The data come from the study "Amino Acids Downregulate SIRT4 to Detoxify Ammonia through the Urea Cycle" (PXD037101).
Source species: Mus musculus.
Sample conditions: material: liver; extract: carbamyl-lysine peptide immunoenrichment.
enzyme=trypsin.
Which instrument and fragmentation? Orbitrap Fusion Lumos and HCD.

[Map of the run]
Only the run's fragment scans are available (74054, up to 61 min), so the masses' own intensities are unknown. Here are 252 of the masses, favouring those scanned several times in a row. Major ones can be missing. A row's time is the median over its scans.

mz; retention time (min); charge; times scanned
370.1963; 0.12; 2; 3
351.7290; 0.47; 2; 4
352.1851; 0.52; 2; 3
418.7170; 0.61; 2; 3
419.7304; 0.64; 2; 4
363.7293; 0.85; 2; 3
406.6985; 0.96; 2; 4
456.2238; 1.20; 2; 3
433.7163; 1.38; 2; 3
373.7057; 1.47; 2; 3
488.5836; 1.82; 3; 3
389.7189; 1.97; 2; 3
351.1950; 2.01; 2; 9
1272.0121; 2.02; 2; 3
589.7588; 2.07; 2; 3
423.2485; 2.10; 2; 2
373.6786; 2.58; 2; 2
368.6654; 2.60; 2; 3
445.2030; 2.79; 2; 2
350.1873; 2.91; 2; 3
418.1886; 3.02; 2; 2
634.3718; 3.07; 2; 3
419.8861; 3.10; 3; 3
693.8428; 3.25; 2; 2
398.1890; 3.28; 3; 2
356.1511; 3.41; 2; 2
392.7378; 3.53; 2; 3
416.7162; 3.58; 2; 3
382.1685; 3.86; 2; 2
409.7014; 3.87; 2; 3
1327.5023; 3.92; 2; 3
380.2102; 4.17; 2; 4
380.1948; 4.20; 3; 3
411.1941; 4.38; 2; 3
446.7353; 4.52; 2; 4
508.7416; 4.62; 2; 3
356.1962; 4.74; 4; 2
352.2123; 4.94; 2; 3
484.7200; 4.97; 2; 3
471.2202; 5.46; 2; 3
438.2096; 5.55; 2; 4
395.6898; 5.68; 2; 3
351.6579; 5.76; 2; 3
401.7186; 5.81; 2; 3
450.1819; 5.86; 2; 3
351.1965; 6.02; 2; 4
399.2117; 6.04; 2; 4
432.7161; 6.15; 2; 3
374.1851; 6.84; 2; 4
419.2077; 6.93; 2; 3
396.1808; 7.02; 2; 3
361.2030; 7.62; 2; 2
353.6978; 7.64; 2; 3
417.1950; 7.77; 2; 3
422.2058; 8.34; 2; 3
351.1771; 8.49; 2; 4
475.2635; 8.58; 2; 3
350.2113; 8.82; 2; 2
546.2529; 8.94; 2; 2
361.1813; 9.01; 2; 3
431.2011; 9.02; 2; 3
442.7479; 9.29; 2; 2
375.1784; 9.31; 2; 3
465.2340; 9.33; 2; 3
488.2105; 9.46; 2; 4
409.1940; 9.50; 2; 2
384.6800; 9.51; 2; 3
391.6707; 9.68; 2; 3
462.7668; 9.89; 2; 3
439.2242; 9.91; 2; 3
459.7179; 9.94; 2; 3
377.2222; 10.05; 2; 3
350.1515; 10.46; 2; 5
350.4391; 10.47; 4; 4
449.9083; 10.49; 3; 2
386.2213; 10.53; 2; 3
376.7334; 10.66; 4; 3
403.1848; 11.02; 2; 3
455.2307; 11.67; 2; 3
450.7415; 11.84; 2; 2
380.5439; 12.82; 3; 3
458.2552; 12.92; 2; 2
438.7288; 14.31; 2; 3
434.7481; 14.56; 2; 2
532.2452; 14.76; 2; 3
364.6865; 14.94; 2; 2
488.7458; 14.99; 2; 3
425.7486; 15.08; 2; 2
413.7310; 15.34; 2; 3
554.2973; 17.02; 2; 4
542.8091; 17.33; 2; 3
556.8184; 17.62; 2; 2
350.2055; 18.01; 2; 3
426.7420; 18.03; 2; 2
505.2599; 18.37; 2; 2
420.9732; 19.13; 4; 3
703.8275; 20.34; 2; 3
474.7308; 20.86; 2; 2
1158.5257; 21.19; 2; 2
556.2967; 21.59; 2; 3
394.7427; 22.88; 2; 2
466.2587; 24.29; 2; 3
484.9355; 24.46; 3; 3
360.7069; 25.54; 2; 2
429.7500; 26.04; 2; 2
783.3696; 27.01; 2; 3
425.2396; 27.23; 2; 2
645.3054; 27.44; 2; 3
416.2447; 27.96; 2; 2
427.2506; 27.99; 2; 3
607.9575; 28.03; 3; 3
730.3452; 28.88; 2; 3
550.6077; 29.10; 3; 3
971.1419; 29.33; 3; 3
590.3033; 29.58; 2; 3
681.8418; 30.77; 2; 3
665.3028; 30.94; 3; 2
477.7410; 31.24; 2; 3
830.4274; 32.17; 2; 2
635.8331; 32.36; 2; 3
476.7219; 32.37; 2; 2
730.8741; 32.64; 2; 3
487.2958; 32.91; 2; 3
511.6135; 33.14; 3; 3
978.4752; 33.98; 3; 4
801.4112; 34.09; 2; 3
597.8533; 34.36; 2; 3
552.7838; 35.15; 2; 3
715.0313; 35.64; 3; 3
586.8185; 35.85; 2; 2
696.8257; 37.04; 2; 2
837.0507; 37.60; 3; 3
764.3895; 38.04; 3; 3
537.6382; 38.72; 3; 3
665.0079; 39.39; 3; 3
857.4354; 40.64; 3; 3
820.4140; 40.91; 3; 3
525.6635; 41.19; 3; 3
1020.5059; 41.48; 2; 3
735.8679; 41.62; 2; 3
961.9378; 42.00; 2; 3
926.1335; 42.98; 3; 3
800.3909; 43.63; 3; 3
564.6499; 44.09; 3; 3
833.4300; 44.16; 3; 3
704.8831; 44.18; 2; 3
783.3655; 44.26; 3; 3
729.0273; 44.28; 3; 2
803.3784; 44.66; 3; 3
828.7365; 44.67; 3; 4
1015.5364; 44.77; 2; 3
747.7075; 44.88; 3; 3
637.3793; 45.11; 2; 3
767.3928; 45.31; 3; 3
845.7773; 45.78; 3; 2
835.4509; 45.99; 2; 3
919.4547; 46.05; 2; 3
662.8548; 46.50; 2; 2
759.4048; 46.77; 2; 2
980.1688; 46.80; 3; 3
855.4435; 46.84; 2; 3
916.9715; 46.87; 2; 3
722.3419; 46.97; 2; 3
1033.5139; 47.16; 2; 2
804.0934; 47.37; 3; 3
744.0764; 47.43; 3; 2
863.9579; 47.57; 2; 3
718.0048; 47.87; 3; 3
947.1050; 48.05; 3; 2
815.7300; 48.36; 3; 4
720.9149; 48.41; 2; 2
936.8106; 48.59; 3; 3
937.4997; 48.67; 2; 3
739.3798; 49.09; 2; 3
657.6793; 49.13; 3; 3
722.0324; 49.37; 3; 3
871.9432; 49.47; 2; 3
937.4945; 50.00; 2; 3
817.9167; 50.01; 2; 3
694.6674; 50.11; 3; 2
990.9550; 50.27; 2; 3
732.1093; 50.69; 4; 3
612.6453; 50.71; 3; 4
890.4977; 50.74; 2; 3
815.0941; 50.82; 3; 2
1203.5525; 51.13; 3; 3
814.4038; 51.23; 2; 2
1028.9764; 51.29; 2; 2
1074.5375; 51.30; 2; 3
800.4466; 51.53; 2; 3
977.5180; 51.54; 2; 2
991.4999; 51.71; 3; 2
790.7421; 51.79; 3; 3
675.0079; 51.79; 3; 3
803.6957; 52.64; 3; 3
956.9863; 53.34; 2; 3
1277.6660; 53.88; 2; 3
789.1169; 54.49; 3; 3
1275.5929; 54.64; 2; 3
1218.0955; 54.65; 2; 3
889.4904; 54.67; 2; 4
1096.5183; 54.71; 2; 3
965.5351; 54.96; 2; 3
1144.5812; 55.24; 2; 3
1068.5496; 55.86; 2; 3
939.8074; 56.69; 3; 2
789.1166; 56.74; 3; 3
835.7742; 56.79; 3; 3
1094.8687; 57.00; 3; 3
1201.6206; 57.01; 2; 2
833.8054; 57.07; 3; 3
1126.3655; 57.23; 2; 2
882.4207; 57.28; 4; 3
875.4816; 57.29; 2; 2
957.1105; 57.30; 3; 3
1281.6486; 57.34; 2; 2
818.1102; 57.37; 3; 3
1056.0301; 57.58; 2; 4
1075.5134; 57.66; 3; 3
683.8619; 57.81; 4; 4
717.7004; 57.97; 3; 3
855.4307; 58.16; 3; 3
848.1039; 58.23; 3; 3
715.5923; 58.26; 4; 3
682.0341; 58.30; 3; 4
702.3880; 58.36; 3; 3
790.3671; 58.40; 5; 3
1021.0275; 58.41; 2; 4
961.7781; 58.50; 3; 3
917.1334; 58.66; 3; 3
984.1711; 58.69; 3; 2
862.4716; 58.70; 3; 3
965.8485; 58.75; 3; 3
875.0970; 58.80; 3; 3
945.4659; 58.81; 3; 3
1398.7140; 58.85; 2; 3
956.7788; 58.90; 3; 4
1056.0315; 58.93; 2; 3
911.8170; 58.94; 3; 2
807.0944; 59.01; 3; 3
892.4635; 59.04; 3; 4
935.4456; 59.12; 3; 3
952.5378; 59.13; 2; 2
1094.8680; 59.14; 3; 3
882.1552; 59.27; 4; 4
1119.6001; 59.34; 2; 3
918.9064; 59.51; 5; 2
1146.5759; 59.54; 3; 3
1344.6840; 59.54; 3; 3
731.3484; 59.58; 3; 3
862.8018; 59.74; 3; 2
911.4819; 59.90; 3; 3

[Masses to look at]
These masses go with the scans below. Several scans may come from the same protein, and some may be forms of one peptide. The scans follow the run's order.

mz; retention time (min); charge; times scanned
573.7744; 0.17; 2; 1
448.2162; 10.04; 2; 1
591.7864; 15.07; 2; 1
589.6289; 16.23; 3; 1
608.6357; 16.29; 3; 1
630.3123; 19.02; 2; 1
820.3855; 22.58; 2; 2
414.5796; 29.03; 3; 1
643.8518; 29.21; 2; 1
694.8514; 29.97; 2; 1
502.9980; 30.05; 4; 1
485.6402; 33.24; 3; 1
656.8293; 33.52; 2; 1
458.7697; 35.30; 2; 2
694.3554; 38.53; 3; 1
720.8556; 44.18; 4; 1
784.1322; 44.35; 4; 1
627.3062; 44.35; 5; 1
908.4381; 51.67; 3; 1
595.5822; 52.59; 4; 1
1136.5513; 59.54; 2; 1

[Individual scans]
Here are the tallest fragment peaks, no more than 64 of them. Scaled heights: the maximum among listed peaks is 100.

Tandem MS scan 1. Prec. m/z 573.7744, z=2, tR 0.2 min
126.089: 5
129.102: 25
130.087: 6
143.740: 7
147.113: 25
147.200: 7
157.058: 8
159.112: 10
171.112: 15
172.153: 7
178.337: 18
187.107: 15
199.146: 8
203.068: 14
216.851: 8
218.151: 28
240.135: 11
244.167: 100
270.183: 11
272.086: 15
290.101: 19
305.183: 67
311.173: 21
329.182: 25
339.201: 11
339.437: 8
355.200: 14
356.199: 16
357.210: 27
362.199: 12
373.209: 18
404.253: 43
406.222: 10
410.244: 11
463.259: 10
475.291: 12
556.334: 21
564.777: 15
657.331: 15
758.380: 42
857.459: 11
Likeliest peptide: SDSVTGHTSQK [99%]
From: Dual E2 ubiquitin-conjugating enzyme/E3 ubiquitin-protein ligase BIRC6 (Birc6, O88738)
Peak annotations: 147.113 y1 +K, 362.199 y3 +SQ, 463.259 y4 +T, 657.331 y6 +GH, 758.380 y7 +T, 857.459 y8 +V, 203.068 b2 +SD, 290.101 b3 +S, 129.102 y1-H2O, 130.087 y1-NH3, 272.086 b3-H2O, 564.777 prec-H2O(2+)

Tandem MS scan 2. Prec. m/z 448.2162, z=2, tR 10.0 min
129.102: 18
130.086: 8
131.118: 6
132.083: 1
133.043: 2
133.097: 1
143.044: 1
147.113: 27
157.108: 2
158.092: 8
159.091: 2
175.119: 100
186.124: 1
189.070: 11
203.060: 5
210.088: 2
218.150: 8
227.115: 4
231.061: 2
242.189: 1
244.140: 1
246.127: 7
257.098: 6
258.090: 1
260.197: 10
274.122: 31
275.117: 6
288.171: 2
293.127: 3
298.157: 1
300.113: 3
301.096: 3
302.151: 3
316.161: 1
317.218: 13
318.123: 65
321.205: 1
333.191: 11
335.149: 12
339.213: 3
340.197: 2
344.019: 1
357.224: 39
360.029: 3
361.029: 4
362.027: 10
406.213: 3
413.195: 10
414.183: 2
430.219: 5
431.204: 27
Likeliest peptide: unidentified

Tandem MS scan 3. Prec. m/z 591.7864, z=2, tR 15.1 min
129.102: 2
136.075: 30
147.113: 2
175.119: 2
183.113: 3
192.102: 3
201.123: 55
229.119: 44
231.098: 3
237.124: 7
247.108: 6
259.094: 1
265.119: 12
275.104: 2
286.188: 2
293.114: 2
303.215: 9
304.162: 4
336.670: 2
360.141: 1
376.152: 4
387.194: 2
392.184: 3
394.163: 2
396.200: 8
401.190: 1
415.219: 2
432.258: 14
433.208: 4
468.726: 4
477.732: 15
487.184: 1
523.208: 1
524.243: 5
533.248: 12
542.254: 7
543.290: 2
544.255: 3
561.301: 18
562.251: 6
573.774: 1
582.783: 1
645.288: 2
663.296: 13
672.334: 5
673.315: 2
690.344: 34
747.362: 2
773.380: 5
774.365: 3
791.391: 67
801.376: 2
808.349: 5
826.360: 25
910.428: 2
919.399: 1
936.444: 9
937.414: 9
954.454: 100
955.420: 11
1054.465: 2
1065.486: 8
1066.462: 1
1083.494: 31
Likeliest peptide: VEYTEEERK [99%]
From: Phenylalanine-4-hydroxylase (Pah, P16331)
Peak annotations: 147.113 y1 +K, 303.215 y2 +R, 432.258 y3 +E, 561.301 y4 +E, 690.344 y5 +E, 791.391 y6 +T, 396.200 y6(2+), 954.454 y7 +Y, 477.732 y7(2+), 1083.494 y8 +E, 542.254 y8(2+), 229.119 b2 +VE, 392.184 b3 +Y, 129.102 y1-H2O, 286.188 y2-NH3, 543.290 y4-H2O, 672.334 y5-H2O, 673.315 y5-NH3, 336.670 y5-H2O(2+), 773.380 y6-H2O, 774.365 y6-NH3, 387.194 y6-H2O(2+), 936.444 y7-H2O, 468.726 y7-H2O(2+), 1065.486 y8-H2O, 533.248 y8-H2O(2+), 201.123 a2, 582.783 prec-H2O(2+), 231.098 TE internal, 237.124 YT-CO internal, 247.108 YT-H2O internal, 259.094 EE internal, 265.119 YT internal, 275.104 EY-H2O internal, 293.114 EY internal, 360.141 TEE internal, 376.152 EYT-H2O internal, 394.163 EYT internal, 523.208 EYTE internal, 136.075 imm(Y)

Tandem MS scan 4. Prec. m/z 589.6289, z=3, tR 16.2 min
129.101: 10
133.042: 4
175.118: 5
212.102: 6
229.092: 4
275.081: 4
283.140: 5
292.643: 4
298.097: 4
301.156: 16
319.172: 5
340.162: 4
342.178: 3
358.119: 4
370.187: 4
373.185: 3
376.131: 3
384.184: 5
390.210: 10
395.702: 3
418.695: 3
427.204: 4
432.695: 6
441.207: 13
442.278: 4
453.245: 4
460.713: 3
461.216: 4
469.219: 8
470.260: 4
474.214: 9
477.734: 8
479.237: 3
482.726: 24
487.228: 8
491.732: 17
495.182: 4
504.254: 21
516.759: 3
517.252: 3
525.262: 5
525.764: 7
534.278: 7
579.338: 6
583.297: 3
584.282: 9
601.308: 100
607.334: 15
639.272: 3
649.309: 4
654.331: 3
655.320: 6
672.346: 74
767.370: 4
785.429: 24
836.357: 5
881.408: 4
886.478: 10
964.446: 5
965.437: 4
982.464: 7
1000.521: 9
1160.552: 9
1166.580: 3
Likeliest peptide: KNNIHC(+57.02)NTIAPNAGSR [99%]
From: Peroxisomal multifunctional enzyme type 2 (Hsd17b4, P51660)
Peak annotations: 175.118 y1 +R, 319.172 y3 +GS, 390.210 y4 +A, 504.254 y5 +N, 601.308 y6 +P, 301.156 y6(2+), 672.346 y7 +A, 785.429 y8 +I, 886.478 y9 +T, 1000.521 y10 +N, 1160.552 y11 +C(+57.02), 649.309 y12(2+) +H, 607.334 b5, 767.370 b6 +C(+57.02), 384.184 b6(2+), 881.408 b7 +N, 441.207 b7(2+), 982.464 b8 +T, 491.732 b8(2+), 1166.580 b10 +IA, 373.185 y4-NH3, 487.228 y5-NH3, 583.297 y6-H2O, 584.282 y6-NH3, 292.643 y6-NH3(2+), 654.331 y7-H2O, 655.320 y7-NH3, 340.162 b3-NH3, 453.245 b4-NH3, 432.695 b7-NH3(2+), 964.446 b8-H2O, 965.437 b8-NH3, 482.726 b8-H2O(2+), 579.338 a5, 212.102 PN internal, 229.092 NN internal, 275.081 C(+57.02)N internal, 283.140 APN internal, 298.097 HC(+57.02) internal, 342.178 NNI internal, 358.119 C(+57.02)NT-H2O internal, 376.131 C(+57.02)NT internal, 479.237 NNIH internal, 133.042 imm(C(cam))

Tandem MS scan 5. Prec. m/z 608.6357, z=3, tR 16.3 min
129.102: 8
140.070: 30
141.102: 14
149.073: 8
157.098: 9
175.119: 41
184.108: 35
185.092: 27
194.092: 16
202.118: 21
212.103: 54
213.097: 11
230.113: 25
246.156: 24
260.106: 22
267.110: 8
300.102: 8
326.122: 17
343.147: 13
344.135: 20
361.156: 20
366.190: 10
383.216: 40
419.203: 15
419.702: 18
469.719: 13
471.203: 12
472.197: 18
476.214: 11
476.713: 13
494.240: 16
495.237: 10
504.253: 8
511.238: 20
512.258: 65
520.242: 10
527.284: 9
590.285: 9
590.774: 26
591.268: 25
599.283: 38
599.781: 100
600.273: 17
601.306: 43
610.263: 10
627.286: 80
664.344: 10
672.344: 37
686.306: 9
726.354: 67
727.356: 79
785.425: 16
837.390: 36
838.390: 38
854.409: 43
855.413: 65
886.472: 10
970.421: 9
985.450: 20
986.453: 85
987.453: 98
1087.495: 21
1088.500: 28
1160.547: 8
Likeliest peptide: K(+57.02)NNIHC(+57.02)NTIAPNAGSR [30%] or none of these [70%]
From: Peroxisomal multifunctional enzyme type 2 (Hsd17b4, P51660), if the peptide is right
Peak annotations: 175.119 y1 +R, 504.253 y5, 601.306 y6 +P, 672.344 y7 +A, 785.425 y8 +I, 886.472 y9 +T, 1160.547 y11 +C(+57.02)N, 527.284 b4, 664.344 b5 +H, 469.719 b7(2+) +C(+57.02)N, 520.242 b8(2+) +T, 511.238 b8-H2O(2+)

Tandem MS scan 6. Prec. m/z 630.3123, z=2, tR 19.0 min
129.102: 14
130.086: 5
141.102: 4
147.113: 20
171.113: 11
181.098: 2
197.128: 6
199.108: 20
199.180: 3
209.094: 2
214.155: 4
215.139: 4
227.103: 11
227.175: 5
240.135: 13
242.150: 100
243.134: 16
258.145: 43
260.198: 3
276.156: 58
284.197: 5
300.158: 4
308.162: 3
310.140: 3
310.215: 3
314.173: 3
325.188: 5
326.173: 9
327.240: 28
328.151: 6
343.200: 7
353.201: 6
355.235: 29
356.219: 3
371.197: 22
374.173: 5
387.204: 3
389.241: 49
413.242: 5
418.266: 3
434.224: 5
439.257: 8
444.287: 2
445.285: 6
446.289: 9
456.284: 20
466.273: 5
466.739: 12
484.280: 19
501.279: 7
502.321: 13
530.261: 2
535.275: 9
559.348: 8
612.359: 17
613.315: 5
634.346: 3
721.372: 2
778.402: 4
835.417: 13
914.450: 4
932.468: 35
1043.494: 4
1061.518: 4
Likeliest peptide: TPEPGGSVTGTEK [99%]
From: Protein FAM210B, mitochondrial (Fam210b, Q9D8B6)
Peak annotations: 147.113 y1 +K, 276.156 y2 +E, 434.224 y4 +GT, 535.275 y5 +T, 634.346 y6 +V, 721.372 y7 +S, 778.402 y8 +G, 835.417 y9 +G, 932.468 y10 +P, 466.739 y10(2+), 1061.518 y11 +E, 199.108 b2 +TP, 328.151 b3 +E, 129.102 y1-H2O, 130.086 y1-NH3, 258.145 y2-H2O, 914.450 y10-H2O, 1043.494 y11-H2O, 181.098 b2-H2O, 310.140 b3-H2O, 171.113 a2, 300.158 a3

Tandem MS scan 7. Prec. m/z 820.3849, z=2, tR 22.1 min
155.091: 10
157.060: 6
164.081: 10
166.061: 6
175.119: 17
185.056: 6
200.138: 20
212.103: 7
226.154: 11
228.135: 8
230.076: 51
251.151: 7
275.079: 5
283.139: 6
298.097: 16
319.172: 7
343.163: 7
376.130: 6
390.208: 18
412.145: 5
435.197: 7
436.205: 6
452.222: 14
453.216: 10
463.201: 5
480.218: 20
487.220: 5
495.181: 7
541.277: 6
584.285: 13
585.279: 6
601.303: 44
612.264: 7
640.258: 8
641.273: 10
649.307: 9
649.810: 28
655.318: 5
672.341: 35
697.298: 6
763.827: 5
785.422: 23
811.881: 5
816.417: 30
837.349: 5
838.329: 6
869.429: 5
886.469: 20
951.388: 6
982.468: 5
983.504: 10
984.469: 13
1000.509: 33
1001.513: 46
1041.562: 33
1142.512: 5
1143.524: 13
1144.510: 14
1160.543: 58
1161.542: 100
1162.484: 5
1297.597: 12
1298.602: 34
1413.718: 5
Against scan 4, the neutral mass is about 127.11 Da lighter. The peaks in common include scan 4's y4, y6, y7, y8, y9, y10, y11 and y12(2+). Shifted by that mass: that scan's b5 to 480.218 (b4 here).
Likeliest peptide: NN(+0.98)IHC(+57.02)NTIAPNAGSR [70%] or N(+0.98)NIHC(+57.02)NTIAPNAGSR [30%]
From: Peroxisomal multifunctional enzyme type 2 (Hsd17b4, P51660)
Peak annotations (first sequence): 175.119 y1 +R, 319.172 y3 +GS, 390.208 y4 +A, 601.303 y6 +PN, 672.341 y7 +A, 785.422 y8 +I, 886.469 y9 +T, 1000.509 y10 +N, 1160.543 y11 +C(+57.02), 1297.597 y12 +H, 649.307 y12(2+), 230.076 b2 +NN(+0.98), 343.163 b3 +I, 480.218 b4 +H, 487.220 y5-NH3, 655.318 y7-NH3, 1143.524 y11-NH3, 951.388 b8-NH3, 452.222 a4, 212.103 PN internal, 251.151 IH internal, 275.079 C(+57.02)N internal, 283.139 APN internal, 298.097 HC(+57.02) internal, 376.130 C(+57.02)NT internal

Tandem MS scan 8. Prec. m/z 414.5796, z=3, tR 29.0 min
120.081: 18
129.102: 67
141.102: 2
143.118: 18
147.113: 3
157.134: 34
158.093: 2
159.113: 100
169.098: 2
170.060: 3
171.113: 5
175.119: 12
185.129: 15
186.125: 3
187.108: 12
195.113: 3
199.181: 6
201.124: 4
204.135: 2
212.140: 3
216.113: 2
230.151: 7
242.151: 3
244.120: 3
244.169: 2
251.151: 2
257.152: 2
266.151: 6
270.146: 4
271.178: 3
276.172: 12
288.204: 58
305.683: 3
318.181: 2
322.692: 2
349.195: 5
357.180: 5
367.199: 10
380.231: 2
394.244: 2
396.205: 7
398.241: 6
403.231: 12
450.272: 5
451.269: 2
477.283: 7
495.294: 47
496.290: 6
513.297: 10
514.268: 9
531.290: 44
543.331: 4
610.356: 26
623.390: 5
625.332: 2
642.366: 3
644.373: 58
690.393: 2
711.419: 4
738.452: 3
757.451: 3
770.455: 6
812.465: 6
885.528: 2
Likeliest peptide: SVGLFKPPATKP [98%]
From: Protein FAM210B, mitochondrial (Fam210b, Q9D8B6)
Peak annotations: 244.169 y2 +KP, 513.297 y5 +PAT, 257.152 y5(2+), 610.356 y6 +P, 305.683 y6(2+), 738.452 y7 +K, 885.528 y8 +F, 187.108 b2 +SV, 398.241 y4-H2O, 495.294 y5-H2O, 169.098 b2-H2O, 711.419 b7-H2O, 159.113 a2, 266.151 PPA internal, 270.146 PAT internal, 318.181 GLF internal, 367.199 PPAT internal, 394.244 KPPA internal, 120.081 imm(F)

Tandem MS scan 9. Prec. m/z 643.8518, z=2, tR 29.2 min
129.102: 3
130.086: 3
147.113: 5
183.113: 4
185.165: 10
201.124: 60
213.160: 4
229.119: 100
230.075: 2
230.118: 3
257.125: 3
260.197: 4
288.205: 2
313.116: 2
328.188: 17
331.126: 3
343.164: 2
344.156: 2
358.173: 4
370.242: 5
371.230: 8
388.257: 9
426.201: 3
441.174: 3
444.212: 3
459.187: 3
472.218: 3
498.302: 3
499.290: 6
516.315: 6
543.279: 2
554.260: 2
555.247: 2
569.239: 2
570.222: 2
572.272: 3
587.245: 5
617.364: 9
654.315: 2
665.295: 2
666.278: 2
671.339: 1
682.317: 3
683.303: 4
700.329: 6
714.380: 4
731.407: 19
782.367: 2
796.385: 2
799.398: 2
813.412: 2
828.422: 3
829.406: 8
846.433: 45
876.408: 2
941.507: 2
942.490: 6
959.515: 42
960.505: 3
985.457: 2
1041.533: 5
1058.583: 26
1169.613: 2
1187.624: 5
Likeliest peptide: VEVLDNTQQLK [99%]
From: Phenylalanine-4-hydroxylase (Pah, P16331)
Peak annotations: 147.113 y1 +K, 260.197 y2 +L, 388.257 y3 +Q, 516.315 y4 +Q, 617.364 y5 +T, 731.407 y6 +N, 846.433 y7 +D, 959.515 y8 +L, 1058.583 y9 +V, 1187.624 y10 +E, 229.119 b2 +VE, 328.188 b3 +V, 129.102 y1-H2O, 130.086 y1-NH3, 371.230 y3-NH3, 498.302 y4-H2O, 499.290 y4-NH3, 714.380 y6-NH3, 828.422 y7-H2O, 829.406 y7-NH3, 941.507 y8-H2O, 942.490 y8-NH3, 1169.613 y10-H2O, 201.124 a2, 185.165 VL-CO internal, 213.160 VL internal, 230.075 DN internal, 257.125 QQ internal, 313.116 DNT-H2O internal, 331.126 DNT internal, 343.164 LDN internal, 344.156 NTQ internal, 358.173 TQQ internal, 444.212 LDNT internal, 459.187 DNTQ internal, 472.218 NTQQ internal

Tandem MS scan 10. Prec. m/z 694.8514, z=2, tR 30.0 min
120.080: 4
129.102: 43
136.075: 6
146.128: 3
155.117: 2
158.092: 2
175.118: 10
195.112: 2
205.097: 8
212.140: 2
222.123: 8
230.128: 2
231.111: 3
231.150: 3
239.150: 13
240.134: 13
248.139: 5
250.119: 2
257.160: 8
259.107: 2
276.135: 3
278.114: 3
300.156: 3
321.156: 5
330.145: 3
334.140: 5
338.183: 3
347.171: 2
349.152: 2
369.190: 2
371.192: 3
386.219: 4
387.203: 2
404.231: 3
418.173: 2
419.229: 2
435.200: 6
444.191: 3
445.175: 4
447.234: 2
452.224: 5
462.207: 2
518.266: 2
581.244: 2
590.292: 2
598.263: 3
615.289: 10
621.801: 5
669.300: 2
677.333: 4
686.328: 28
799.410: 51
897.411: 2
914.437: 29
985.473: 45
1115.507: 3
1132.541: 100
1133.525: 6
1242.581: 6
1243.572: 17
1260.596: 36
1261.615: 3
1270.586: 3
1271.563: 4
Likeliest peptide: KQFADIAYNYR [99%]
From: Phenylalanine-4-hydroxylase (Pah, P16331)
Peak annotations: 175.118 y1 +R, 338.183 y2 +Y, 452.224 y3 +N, 615.289 y4 +Y, 686.328 y5 +A, 799.410 y6 +I, 914.437 y7 +D, 985.473 y8 +A, 1132.541 y9 +F, 1260.596 y10 +Q, 257.160 b2 +KQ, 404.231 b3 +F, 590.292 b5 +AD, 158.092 y1-NH3, 321.156 y2-NH3, 435.200 y3-NH3, 598.263 y4-NH3, 669.300 y5-NH3, 897.411 y7-NH3, 1115.507 y9-NH3, 1242.581 y10-H2O, 1243.572 y10-NH3, 621.801 y10-H2O(2+), 239.150 b2-H2O, 240.134 b2-NH3, 386.219 b3-H2O, 387.203 b3-NH3, 248.139 QF-CO internal, 250.119 YN-CO internal, 276.135 QF internal, 278.114 YN internal, 300.156 ADI internal, 334.140 FAD internal, 347.171 QFA internal, 349.152 AYN internal, 371.192 ADIA internal, 120.080 imm(F), 136.075 imm(Y)

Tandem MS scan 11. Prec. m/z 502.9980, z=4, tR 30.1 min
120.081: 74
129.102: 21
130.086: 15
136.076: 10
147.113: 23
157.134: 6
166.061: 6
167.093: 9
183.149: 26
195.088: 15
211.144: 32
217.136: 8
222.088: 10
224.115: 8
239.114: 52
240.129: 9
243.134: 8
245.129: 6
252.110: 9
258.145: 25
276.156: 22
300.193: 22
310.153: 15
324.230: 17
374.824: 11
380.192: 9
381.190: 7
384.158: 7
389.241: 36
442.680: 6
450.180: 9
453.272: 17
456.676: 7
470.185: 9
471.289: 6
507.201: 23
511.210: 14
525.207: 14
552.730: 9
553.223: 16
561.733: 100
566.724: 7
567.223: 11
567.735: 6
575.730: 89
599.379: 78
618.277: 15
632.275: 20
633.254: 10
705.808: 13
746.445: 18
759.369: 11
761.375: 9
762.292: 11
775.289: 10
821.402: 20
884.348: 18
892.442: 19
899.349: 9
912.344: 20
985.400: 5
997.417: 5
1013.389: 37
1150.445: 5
Likeliest peptide: THAC(+57.02)YEHNHIFPLLEK [99%]
From: Phenylalanine-4-hydroxylase (Pah, P16331)
Peak annotations: 147.113 y1 +K, 276.156 y2 +E, 389.241 y3 +L, 599.379 y5 +PL, 300.193 y5(2+), 746.445 y6 +F, 239.114 b2 +TH, 310.153 b3 +A, 470.185 b4 +C(+57.02), 633.254 b5 +Y, 762.292 b6 +E, 899.349 b7 +H, 450.180 b7(2+), 1013.389 b8 +N, 507.201 b8(2+), 1150.445 b9 +H, 575.730 b9(2+), 384.158 b9(3+), 632.275 b10(2+) +I, 705.808 b11(2+) +F, 129.102 y1-H2O, 130.086 y1-NH3, 258.145 y2-H2O, 566.724 b9-H2O(2+), 567.223 b9-NH3(2+), 985.400 a8, 183.149 PL-CO internal, 211.144 PL internal, 217.136 FP-CO internal, 224.115 HN-CO internal, 243.134 LE internal, 245.129 FP internal, 252.110 HN internal, 324.230 PLL internal, 453.272 PLLE internal, 120.081 imm(F), 136.076 imm(Y)

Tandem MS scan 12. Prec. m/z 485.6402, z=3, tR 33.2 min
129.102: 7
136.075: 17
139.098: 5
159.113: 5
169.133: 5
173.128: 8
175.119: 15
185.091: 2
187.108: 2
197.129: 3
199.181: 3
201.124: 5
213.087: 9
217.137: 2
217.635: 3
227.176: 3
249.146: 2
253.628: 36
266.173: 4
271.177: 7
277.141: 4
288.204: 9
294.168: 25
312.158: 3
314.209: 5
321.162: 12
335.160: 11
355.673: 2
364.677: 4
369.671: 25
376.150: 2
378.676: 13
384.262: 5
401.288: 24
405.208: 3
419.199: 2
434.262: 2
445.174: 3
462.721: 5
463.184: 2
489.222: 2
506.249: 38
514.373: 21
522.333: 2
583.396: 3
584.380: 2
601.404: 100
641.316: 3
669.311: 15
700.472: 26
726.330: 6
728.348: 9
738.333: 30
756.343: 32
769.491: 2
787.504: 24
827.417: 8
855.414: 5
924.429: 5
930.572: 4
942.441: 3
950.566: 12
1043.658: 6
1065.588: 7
Likeliest peptide: SKPVLGSIIK(+57.02)SLR [35%] or none of these [65%]
From: Phenylalanine-4-hydroxylase (Pah, P16331), if the peptide is right
Peak annotations: 175.119 y1 +R, 288.204 y2 +L, 930.572 y8, 1043.658 y9 +L, 522.333 y9(2+), 271.177 y2-NH3, 769.491 y6-NH3

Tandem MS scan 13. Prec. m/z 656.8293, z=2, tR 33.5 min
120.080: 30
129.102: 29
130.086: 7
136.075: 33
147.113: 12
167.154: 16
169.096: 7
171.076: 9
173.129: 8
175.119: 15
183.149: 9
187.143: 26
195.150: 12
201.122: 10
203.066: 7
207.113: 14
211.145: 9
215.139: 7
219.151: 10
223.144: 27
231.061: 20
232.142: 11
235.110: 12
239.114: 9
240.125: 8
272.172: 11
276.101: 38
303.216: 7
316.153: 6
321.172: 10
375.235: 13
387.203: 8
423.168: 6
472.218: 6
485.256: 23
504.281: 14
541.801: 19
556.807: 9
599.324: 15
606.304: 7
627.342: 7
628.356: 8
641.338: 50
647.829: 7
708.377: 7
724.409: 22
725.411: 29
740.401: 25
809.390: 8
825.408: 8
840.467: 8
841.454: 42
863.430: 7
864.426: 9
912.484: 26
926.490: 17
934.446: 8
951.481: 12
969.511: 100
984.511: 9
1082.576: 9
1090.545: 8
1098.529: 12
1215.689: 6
Likeliest peptide: N(+0.98)DIGATVHELSR [99%]
From: Phenylalanine-4-hydroxylase (Pah, P16331)
Peak annotations: 175.119 y1 +R, 375.235 y3 +LS, 504.281 y4 +E, 641.338 y5 +H, 740.401 y6 +V, 841.454 y7 +T, 912.484 y8 +A, 969.511 y9 +G, 485.256 y9(2+), 1082.576 y10 +I, 541.801 y10(2+), 599.324 y11(2+) +D, 231.061 b2 +N(+0.98)D, 809.390 b8, 203.066 a2, 316.153 a3, 647.829 prec-H2O(2+), 173.129 TV-CO internal, 201.122 TV internal

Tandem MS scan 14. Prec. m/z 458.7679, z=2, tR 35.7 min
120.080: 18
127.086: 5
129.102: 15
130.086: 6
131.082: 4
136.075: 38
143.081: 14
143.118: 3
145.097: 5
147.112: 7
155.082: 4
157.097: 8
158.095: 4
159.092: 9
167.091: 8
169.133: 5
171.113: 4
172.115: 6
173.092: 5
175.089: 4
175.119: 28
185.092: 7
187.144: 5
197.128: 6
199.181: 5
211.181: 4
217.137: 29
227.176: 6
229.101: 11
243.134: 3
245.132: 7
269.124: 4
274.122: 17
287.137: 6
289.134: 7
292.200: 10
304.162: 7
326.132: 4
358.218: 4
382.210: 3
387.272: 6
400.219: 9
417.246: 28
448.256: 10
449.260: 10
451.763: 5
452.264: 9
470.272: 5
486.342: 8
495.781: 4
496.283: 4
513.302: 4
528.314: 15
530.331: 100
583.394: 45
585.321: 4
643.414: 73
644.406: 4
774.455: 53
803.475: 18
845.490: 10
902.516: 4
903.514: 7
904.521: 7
Likeliest peptide: AAMILLER [99%]
From: Ribokinase (Rbks, Q8R1Q9)
Peak annotations: 175.119 y1 +R, 304.162 y2 +E, 417.246 y3 +L, 530.331 y4 +L, 643.414 y5 +I, 774.455 y6 +M, 845.490 y7 +A, 143.081 b2 +AA, 274.122 b3 +M, 158.095 y1-NH3, 287.137 y2-NH3, 400.219 y3-NH3, 513.302 y4-NH3, 199.181 IL-CO internal, 217.137 MI-CO internal, 227.176 IL internal, 243.134 LE internal, 245.132 MI internal, 358.218 MIL internal

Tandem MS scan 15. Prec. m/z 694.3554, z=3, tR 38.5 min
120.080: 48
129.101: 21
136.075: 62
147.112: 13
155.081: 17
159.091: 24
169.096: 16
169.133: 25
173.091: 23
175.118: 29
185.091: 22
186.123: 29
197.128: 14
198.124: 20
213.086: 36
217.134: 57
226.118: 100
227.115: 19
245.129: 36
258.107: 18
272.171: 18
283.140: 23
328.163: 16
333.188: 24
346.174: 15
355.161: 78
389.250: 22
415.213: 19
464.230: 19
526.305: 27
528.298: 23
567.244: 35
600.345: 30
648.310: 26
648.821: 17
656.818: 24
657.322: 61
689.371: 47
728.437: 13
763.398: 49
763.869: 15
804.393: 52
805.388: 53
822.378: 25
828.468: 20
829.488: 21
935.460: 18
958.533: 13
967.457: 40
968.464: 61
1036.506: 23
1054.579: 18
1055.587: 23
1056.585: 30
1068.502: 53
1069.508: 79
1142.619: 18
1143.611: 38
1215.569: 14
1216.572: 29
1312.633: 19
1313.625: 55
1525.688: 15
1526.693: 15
Likeliest peptide: FAK(+57.02)PVYPGQTLQTEMWK [35%] or none of these [65%]
From: Peroxisomal multifunctional enzyme type 2 (Hsd17b4, P51660), if the peptide is right
Peak annotations: 147.112 y1 +K, 333.188 y2 +W, 464.230 y3 +M, 822.378 y6 +QTE, 935.460 y7 +L, 1036.506 y8 +T, 600.345 b5, 129.101 y1-H2O, 120.080 imm(F), 136.075 imm(Y), 159.091 imm(W)

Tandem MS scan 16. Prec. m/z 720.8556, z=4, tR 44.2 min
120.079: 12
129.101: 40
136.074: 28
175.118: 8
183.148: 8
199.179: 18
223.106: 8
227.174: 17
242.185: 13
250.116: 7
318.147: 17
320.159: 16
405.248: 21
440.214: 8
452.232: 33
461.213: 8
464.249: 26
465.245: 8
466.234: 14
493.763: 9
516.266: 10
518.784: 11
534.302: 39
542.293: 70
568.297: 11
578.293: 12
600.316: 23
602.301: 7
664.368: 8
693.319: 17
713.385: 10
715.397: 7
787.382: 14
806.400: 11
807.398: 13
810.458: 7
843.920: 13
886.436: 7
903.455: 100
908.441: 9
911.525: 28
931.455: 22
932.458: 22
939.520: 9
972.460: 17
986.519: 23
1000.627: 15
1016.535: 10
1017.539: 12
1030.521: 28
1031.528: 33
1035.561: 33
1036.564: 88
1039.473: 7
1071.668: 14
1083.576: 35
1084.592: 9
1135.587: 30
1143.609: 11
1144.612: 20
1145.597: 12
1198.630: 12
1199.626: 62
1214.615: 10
Likeliest peptide: FANQILSYGAELDADHPGFK(+57.02)DPVYR [35%] or none of these [65%]
From: Phenylalanine-4-hydroxylase (Pah, P16331), if the peptide is right
Peak annotations: 175.118 y1 +R, 534.302 y4 +PVY, 1135.587 y9, 568.297 y9(2+), 787.382 y13(2+), 843.920 y14(2+) +L, 908.441 y15(2+) +E, 972.460 y17(2+) +GA, 807.398 y21(3+), 461.213 b4, 120.079 imm(F), 136.074 imm(Y)

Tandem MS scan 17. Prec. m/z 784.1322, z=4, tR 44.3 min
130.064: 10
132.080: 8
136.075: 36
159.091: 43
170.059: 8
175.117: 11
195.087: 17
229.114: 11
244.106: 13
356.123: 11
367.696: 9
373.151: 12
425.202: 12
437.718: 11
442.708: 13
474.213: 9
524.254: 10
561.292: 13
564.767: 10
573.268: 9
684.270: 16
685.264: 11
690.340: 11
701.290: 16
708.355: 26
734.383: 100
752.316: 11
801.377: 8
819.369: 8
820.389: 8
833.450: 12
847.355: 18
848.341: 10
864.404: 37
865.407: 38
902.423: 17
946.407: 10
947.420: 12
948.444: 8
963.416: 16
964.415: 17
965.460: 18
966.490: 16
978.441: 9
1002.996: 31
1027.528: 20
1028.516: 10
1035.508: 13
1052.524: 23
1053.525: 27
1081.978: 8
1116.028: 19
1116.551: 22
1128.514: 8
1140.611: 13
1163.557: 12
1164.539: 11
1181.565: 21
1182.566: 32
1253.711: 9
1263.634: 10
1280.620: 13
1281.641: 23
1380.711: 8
Likeliest peptide: HGSKPMYTPEPDIC(+57.02)HELLGHVPLFSDR picked at isotope +1 [90%]
From: Phenylalanine-4-hydroxylase (Pah, P16331)
Peak annotations: 175.117 y1 +R, 524.254 y4 +FSD, 734.383 y6 +PL, 367.696 y6(2+), 833.450 y7 +V, 1027.528 y9 +GH, 1140.611 y10 +L, 1253.711 y11 +L, 1002.996 y17(2+), 1116.028 y19(2+) +PE, 195.087 b2 +HG, 801.377 b7, 902.423 b8 +T, 1128.514 b10 +PE, 564.767 b10(2+), 948.444 b25(3+), 442.708 b8-H2O(2+), 425.202 TPEP internal, 136.075 imm(Y)

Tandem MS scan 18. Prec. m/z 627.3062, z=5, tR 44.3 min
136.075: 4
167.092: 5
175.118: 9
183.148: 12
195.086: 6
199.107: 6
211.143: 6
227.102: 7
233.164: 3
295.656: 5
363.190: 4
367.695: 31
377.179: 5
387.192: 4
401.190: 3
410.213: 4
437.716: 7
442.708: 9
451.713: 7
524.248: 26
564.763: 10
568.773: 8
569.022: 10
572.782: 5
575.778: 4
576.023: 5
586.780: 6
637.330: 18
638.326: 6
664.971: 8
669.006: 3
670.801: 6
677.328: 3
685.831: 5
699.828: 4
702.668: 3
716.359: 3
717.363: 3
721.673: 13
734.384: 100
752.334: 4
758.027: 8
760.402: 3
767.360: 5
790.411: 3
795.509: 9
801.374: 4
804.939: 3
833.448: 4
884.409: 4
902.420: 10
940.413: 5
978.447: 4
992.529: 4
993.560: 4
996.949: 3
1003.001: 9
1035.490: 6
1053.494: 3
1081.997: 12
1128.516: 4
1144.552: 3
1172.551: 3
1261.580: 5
Likeliest peptide: HGSKPMYTPEPDIC(+57.02)HELLGHVPLFSDR [99%]
From: Phenylalanine-4-hydroxylase (Pah, P16331)
Peak annotations: 175.118 y1 +R, 377.179 y3 +SD, 524.248 y4 +F, 637.330 y5 +L, 734.384 y6 +P, 367.695 y6(2+), 833.448 y7 +V, 760.402 y13(2+), 1003.001 y17(2+), 669.006 y17(3+), 195.086 b2 +HG, 410.213 b4 +SK, 801.374 b7 +PMY, 401.190 b7(2+), 902.420 b8 +T, 451.713 b8(2+), 1128.516 b10 +PE, 564.763 b10(2+), 670.801 b12(2+) +PD, 940.413 b16(2+), 996.949 b17(2+) +L, 664.971 b17(3+), 1053.494 b18(2+) +L, 702.668 b18(3+), 1081.997 b19(2+) +G, 721.673 b19(3+), 767.360 b20(3+) +H, 717.363 y6-NH3, 884.409 b8-H2O, 442.708 b8-H2O(2+), 167.092 a2, 183.148 PL-CO internal, 199.107 TP internal, 211.143 PL internal, 227.102 PE internal, 136.075 imm(Y)

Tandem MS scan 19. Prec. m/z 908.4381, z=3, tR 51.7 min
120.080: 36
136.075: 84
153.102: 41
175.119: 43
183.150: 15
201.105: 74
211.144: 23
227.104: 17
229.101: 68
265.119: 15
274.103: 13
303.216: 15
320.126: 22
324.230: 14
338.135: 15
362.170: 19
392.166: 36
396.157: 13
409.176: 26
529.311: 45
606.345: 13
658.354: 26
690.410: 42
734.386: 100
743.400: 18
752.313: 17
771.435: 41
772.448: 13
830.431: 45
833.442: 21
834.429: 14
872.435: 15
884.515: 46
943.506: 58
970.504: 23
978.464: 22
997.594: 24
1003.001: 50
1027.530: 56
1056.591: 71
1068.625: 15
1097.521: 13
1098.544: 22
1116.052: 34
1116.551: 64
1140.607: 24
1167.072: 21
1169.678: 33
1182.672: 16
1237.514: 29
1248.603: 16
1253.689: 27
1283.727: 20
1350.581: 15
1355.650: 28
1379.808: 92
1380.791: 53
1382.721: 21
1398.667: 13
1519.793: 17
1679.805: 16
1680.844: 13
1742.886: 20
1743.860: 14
Relative to scan 18, the neutral mass is about 409.20 Da lighter. Shared peaks include scan 18's y1, y6, y7 and y17(2+). Shifted by that mass: scan 18's b7 to 392.166 (b3 here).
Likeliest peptide: PMYTPEPDIC(+57.02)HELLGHVPLFSDR [99%]
From: Phenylalanine-4-hydroxylase (Pah, P16331)
Peak annotations: 175.119 y1 +R, 734.386 y6, 833.442 y7 +V, 970.504 y8 +H, 1027.530 y9 +G, 1140.607 y10 +L, 1253.689 y11 +L, 1382.721 y12 +E, 1519.793 y13 +H, 1679.805 y14 +C(+57.02), 1003.001 y17(2+) +PDI, 1116.052 y19(2+) +PE, 229.101 b2 +PM, 392.166 b3 +Y, 201.105 a2, 362.170 YTP internal, 396.157 MYT internal, 120.080 imm(F), 136.075 imm(Y), 1116.551 y19(2+) 13C

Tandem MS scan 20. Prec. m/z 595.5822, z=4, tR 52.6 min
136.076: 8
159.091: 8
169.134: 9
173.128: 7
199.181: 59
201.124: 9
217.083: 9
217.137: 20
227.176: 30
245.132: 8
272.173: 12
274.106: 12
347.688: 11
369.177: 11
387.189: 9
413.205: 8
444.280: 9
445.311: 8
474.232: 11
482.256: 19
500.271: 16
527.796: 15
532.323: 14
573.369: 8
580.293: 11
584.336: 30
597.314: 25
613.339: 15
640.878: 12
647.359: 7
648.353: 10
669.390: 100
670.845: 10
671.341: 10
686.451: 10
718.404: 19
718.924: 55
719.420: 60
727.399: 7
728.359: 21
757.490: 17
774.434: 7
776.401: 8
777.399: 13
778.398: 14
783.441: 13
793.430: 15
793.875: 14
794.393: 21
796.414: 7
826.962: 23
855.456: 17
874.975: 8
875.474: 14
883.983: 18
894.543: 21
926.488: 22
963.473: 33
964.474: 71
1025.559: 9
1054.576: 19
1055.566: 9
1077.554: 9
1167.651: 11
Likeliest peptide: ILADSINSEVGILC(+57.02)HALQK(+57.02)IK [50%] or ILADSINSEVGILC(+57.02)HALQKIK(+57.02) [20%] or none of these [30%]
From: Phenylalanine-4-hydroxylase (Pah, P16331), if the peptide is right
Peak annotations (first sequence): 445.311 y3 +K(+57.02)IK, 573.369 y4 +Q, 686.451 y5 +L, 757.490 y6 +A, 894.543 y7 +H, 1054.576 y8 +C(+57.02), 527.796 y8(2+), 1167.651 y9 +L, 584.336 y9(2+), 640.878 y10(2+) +I, 669.390 y11(2+) +G, 718.924 y12(2+) +V, 783.441 y13(2+) +E, 826.962 y14(2+) +S, 883.983 y15(2+) +N, 227.176 b2 +IL, 500.271 b5 +ADS, 727.399 b7 +IN, 774.434 y13-H2O(2+), 874.975 y15-H2O(2+), 875.474 y15-NH3(2+), 482.256 b5-H2O, 796.414 b8-H2O, 199.181 a2, 173.128 SI-CO internal, 201.124 SI internal, 217.083 SE internal, 387.189 LADS internal, 719.420 y12(2+) 13C

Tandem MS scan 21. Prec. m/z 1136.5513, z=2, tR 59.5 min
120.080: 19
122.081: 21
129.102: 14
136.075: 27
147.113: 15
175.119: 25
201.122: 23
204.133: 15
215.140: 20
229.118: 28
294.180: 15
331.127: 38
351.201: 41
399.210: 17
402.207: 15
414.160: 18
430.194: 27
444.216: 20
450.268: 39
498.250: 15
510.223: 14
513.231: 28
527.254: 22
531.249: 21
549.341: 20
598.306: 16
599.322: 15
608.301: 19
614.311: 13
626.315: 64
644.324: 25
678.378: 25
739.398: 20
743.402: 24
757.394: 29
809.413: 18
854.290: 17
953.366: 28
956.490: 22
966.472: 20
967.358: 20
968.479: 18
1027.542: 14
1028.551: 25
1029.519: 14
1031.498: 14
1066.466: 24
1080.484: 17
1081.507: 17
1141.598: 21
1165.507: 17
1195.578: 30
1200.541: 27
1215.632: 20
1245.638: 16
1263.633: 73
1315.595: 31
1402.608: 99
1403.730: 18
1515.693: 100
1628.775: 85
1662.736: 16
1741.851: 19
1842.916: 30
Likeliest peptide: GSADVTIIISDEDFMEVVFGK [99%]
From: Peroxisomal multifunctional enzyme type 2 (Hsd17b4, P51660)
Peak annotations: 147.113 y1 +K, 204.133 y2 +G, 351.201 y3 +F, 450.268 y4 +V, 549.341 y5 +V, 678.378 y6 +E, 809.413 y7 +M, 956.490 y8 +F, 1200.541 y10 +ED, 1315.595 y11 +D, 1402.608 y12 +S, 1515.693 y13 +I, 1628.775 y14 +I, 1741.851 y15 +I, 1842.916 y16 +T, 331.127 b4, 430.194 b5 +V, 531.249 b6 +T, 644.324 b7 +I, 757.394 b8 +I, 129.102 y1-H2O, 513.231 b6-H2O, 626.315 b7-H2O, 739.398 b8-H2O, 201.122 VT internal, 215.140 TI internal, 229.118 EV internal, 120.080 imm(F)

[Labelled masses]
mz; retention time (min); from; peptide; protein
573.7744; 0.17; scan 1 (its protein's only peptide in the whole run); SDSVTGHTSQK; Birc6 (rests on one peptide)
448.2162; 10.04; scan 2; unknown; -
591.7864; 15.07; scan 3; VEYTEEERK; Pah
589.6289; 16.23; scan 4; KNNIHC(+57.02)NTIAPNAGSR; Hsd17b4
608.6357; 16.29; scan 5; K(+57.02)NNIHC(+57.02)NTIAPNAGSR (only a guess); Hsd17b4, if the peptide is right
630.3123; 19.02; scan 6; TPEPGGSVTGTEK; Fam210b
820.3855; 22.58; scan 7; NN(+0.98)IHC(+57.02)NTIAPNAGSR (site uncertain); Hsd17b4
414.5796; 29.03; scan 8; SVGLFKPPATKP; Fam210b
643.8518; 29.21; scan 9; VEVLDNTQQLK; Pah
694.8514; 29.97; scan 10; KQFADIAYNYR; Pah
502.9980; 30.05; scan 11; THAC(+57.02)YEHNHIFPLLEK; Pah
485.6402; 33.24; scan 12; SKPVLGSIIK(+57.02)SLR (only a guess); Pah, if the peptide is right
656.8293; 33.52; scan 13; N(+0.98)DIGATVHELSR; Pah
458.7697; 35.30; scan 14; AAMILLER; Rbks
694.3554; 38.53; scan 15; FAK(+57.02)PVYPGQTLQTEMWK (only a guess); Hsd17b4, if the peptide is right
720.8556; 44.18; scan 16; FANQILSYGAELDADHPGFK(+57.02)DPVYR (only a guess); Pah, if the peptide is right
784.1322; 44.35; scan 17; HGSKPMYTPEPDIC(+57.02)HELLGHVPLFSDR picked at isotope +1; Pah
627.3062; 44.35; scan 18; HGSKPMYTPEPDIC(+57.02)HELLGHVPLFSDR; Pah
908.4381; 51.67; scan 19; PMYTPEPDIC(+57.02)HELLGHVPLFSDR; Pah
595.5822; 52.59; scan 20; ILADSINSEVGILC(+57.02)HALQK(+57.02)IK (uncertain); Pah, if the peptide is right
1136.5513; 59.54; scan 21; GSADVTIIISDEDFMEVVFGK; Hsd17b4

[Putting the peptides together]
- Scans 3, 9, 10, 11, 13, 17, 18 and 19: 7 peptides of Phenylalanine-4-hydroxylase (Pah, P16331). These scans cover residues 100-111, 159-169, 177-185, 200-215, 271-297 and 421-431 of its 453 residues. Scans 12, 16 and 20 may belong here too.
- Scans 4, 7 and 21: 3 peptides of Peroxisomal multifunctional enzyme type 2 (Hsd17b4, P51660). These scans cover residues 184-199 and 681-701 of its 735 residues. Scans 5 and 15 may belong here too.
- Scans 6 and 8: 2 peptides of Protein FAM210B, mitochondrial (Fam210b, Q9D8B6). These scans cover residues 67-79 and 179-190 of its 190 residues.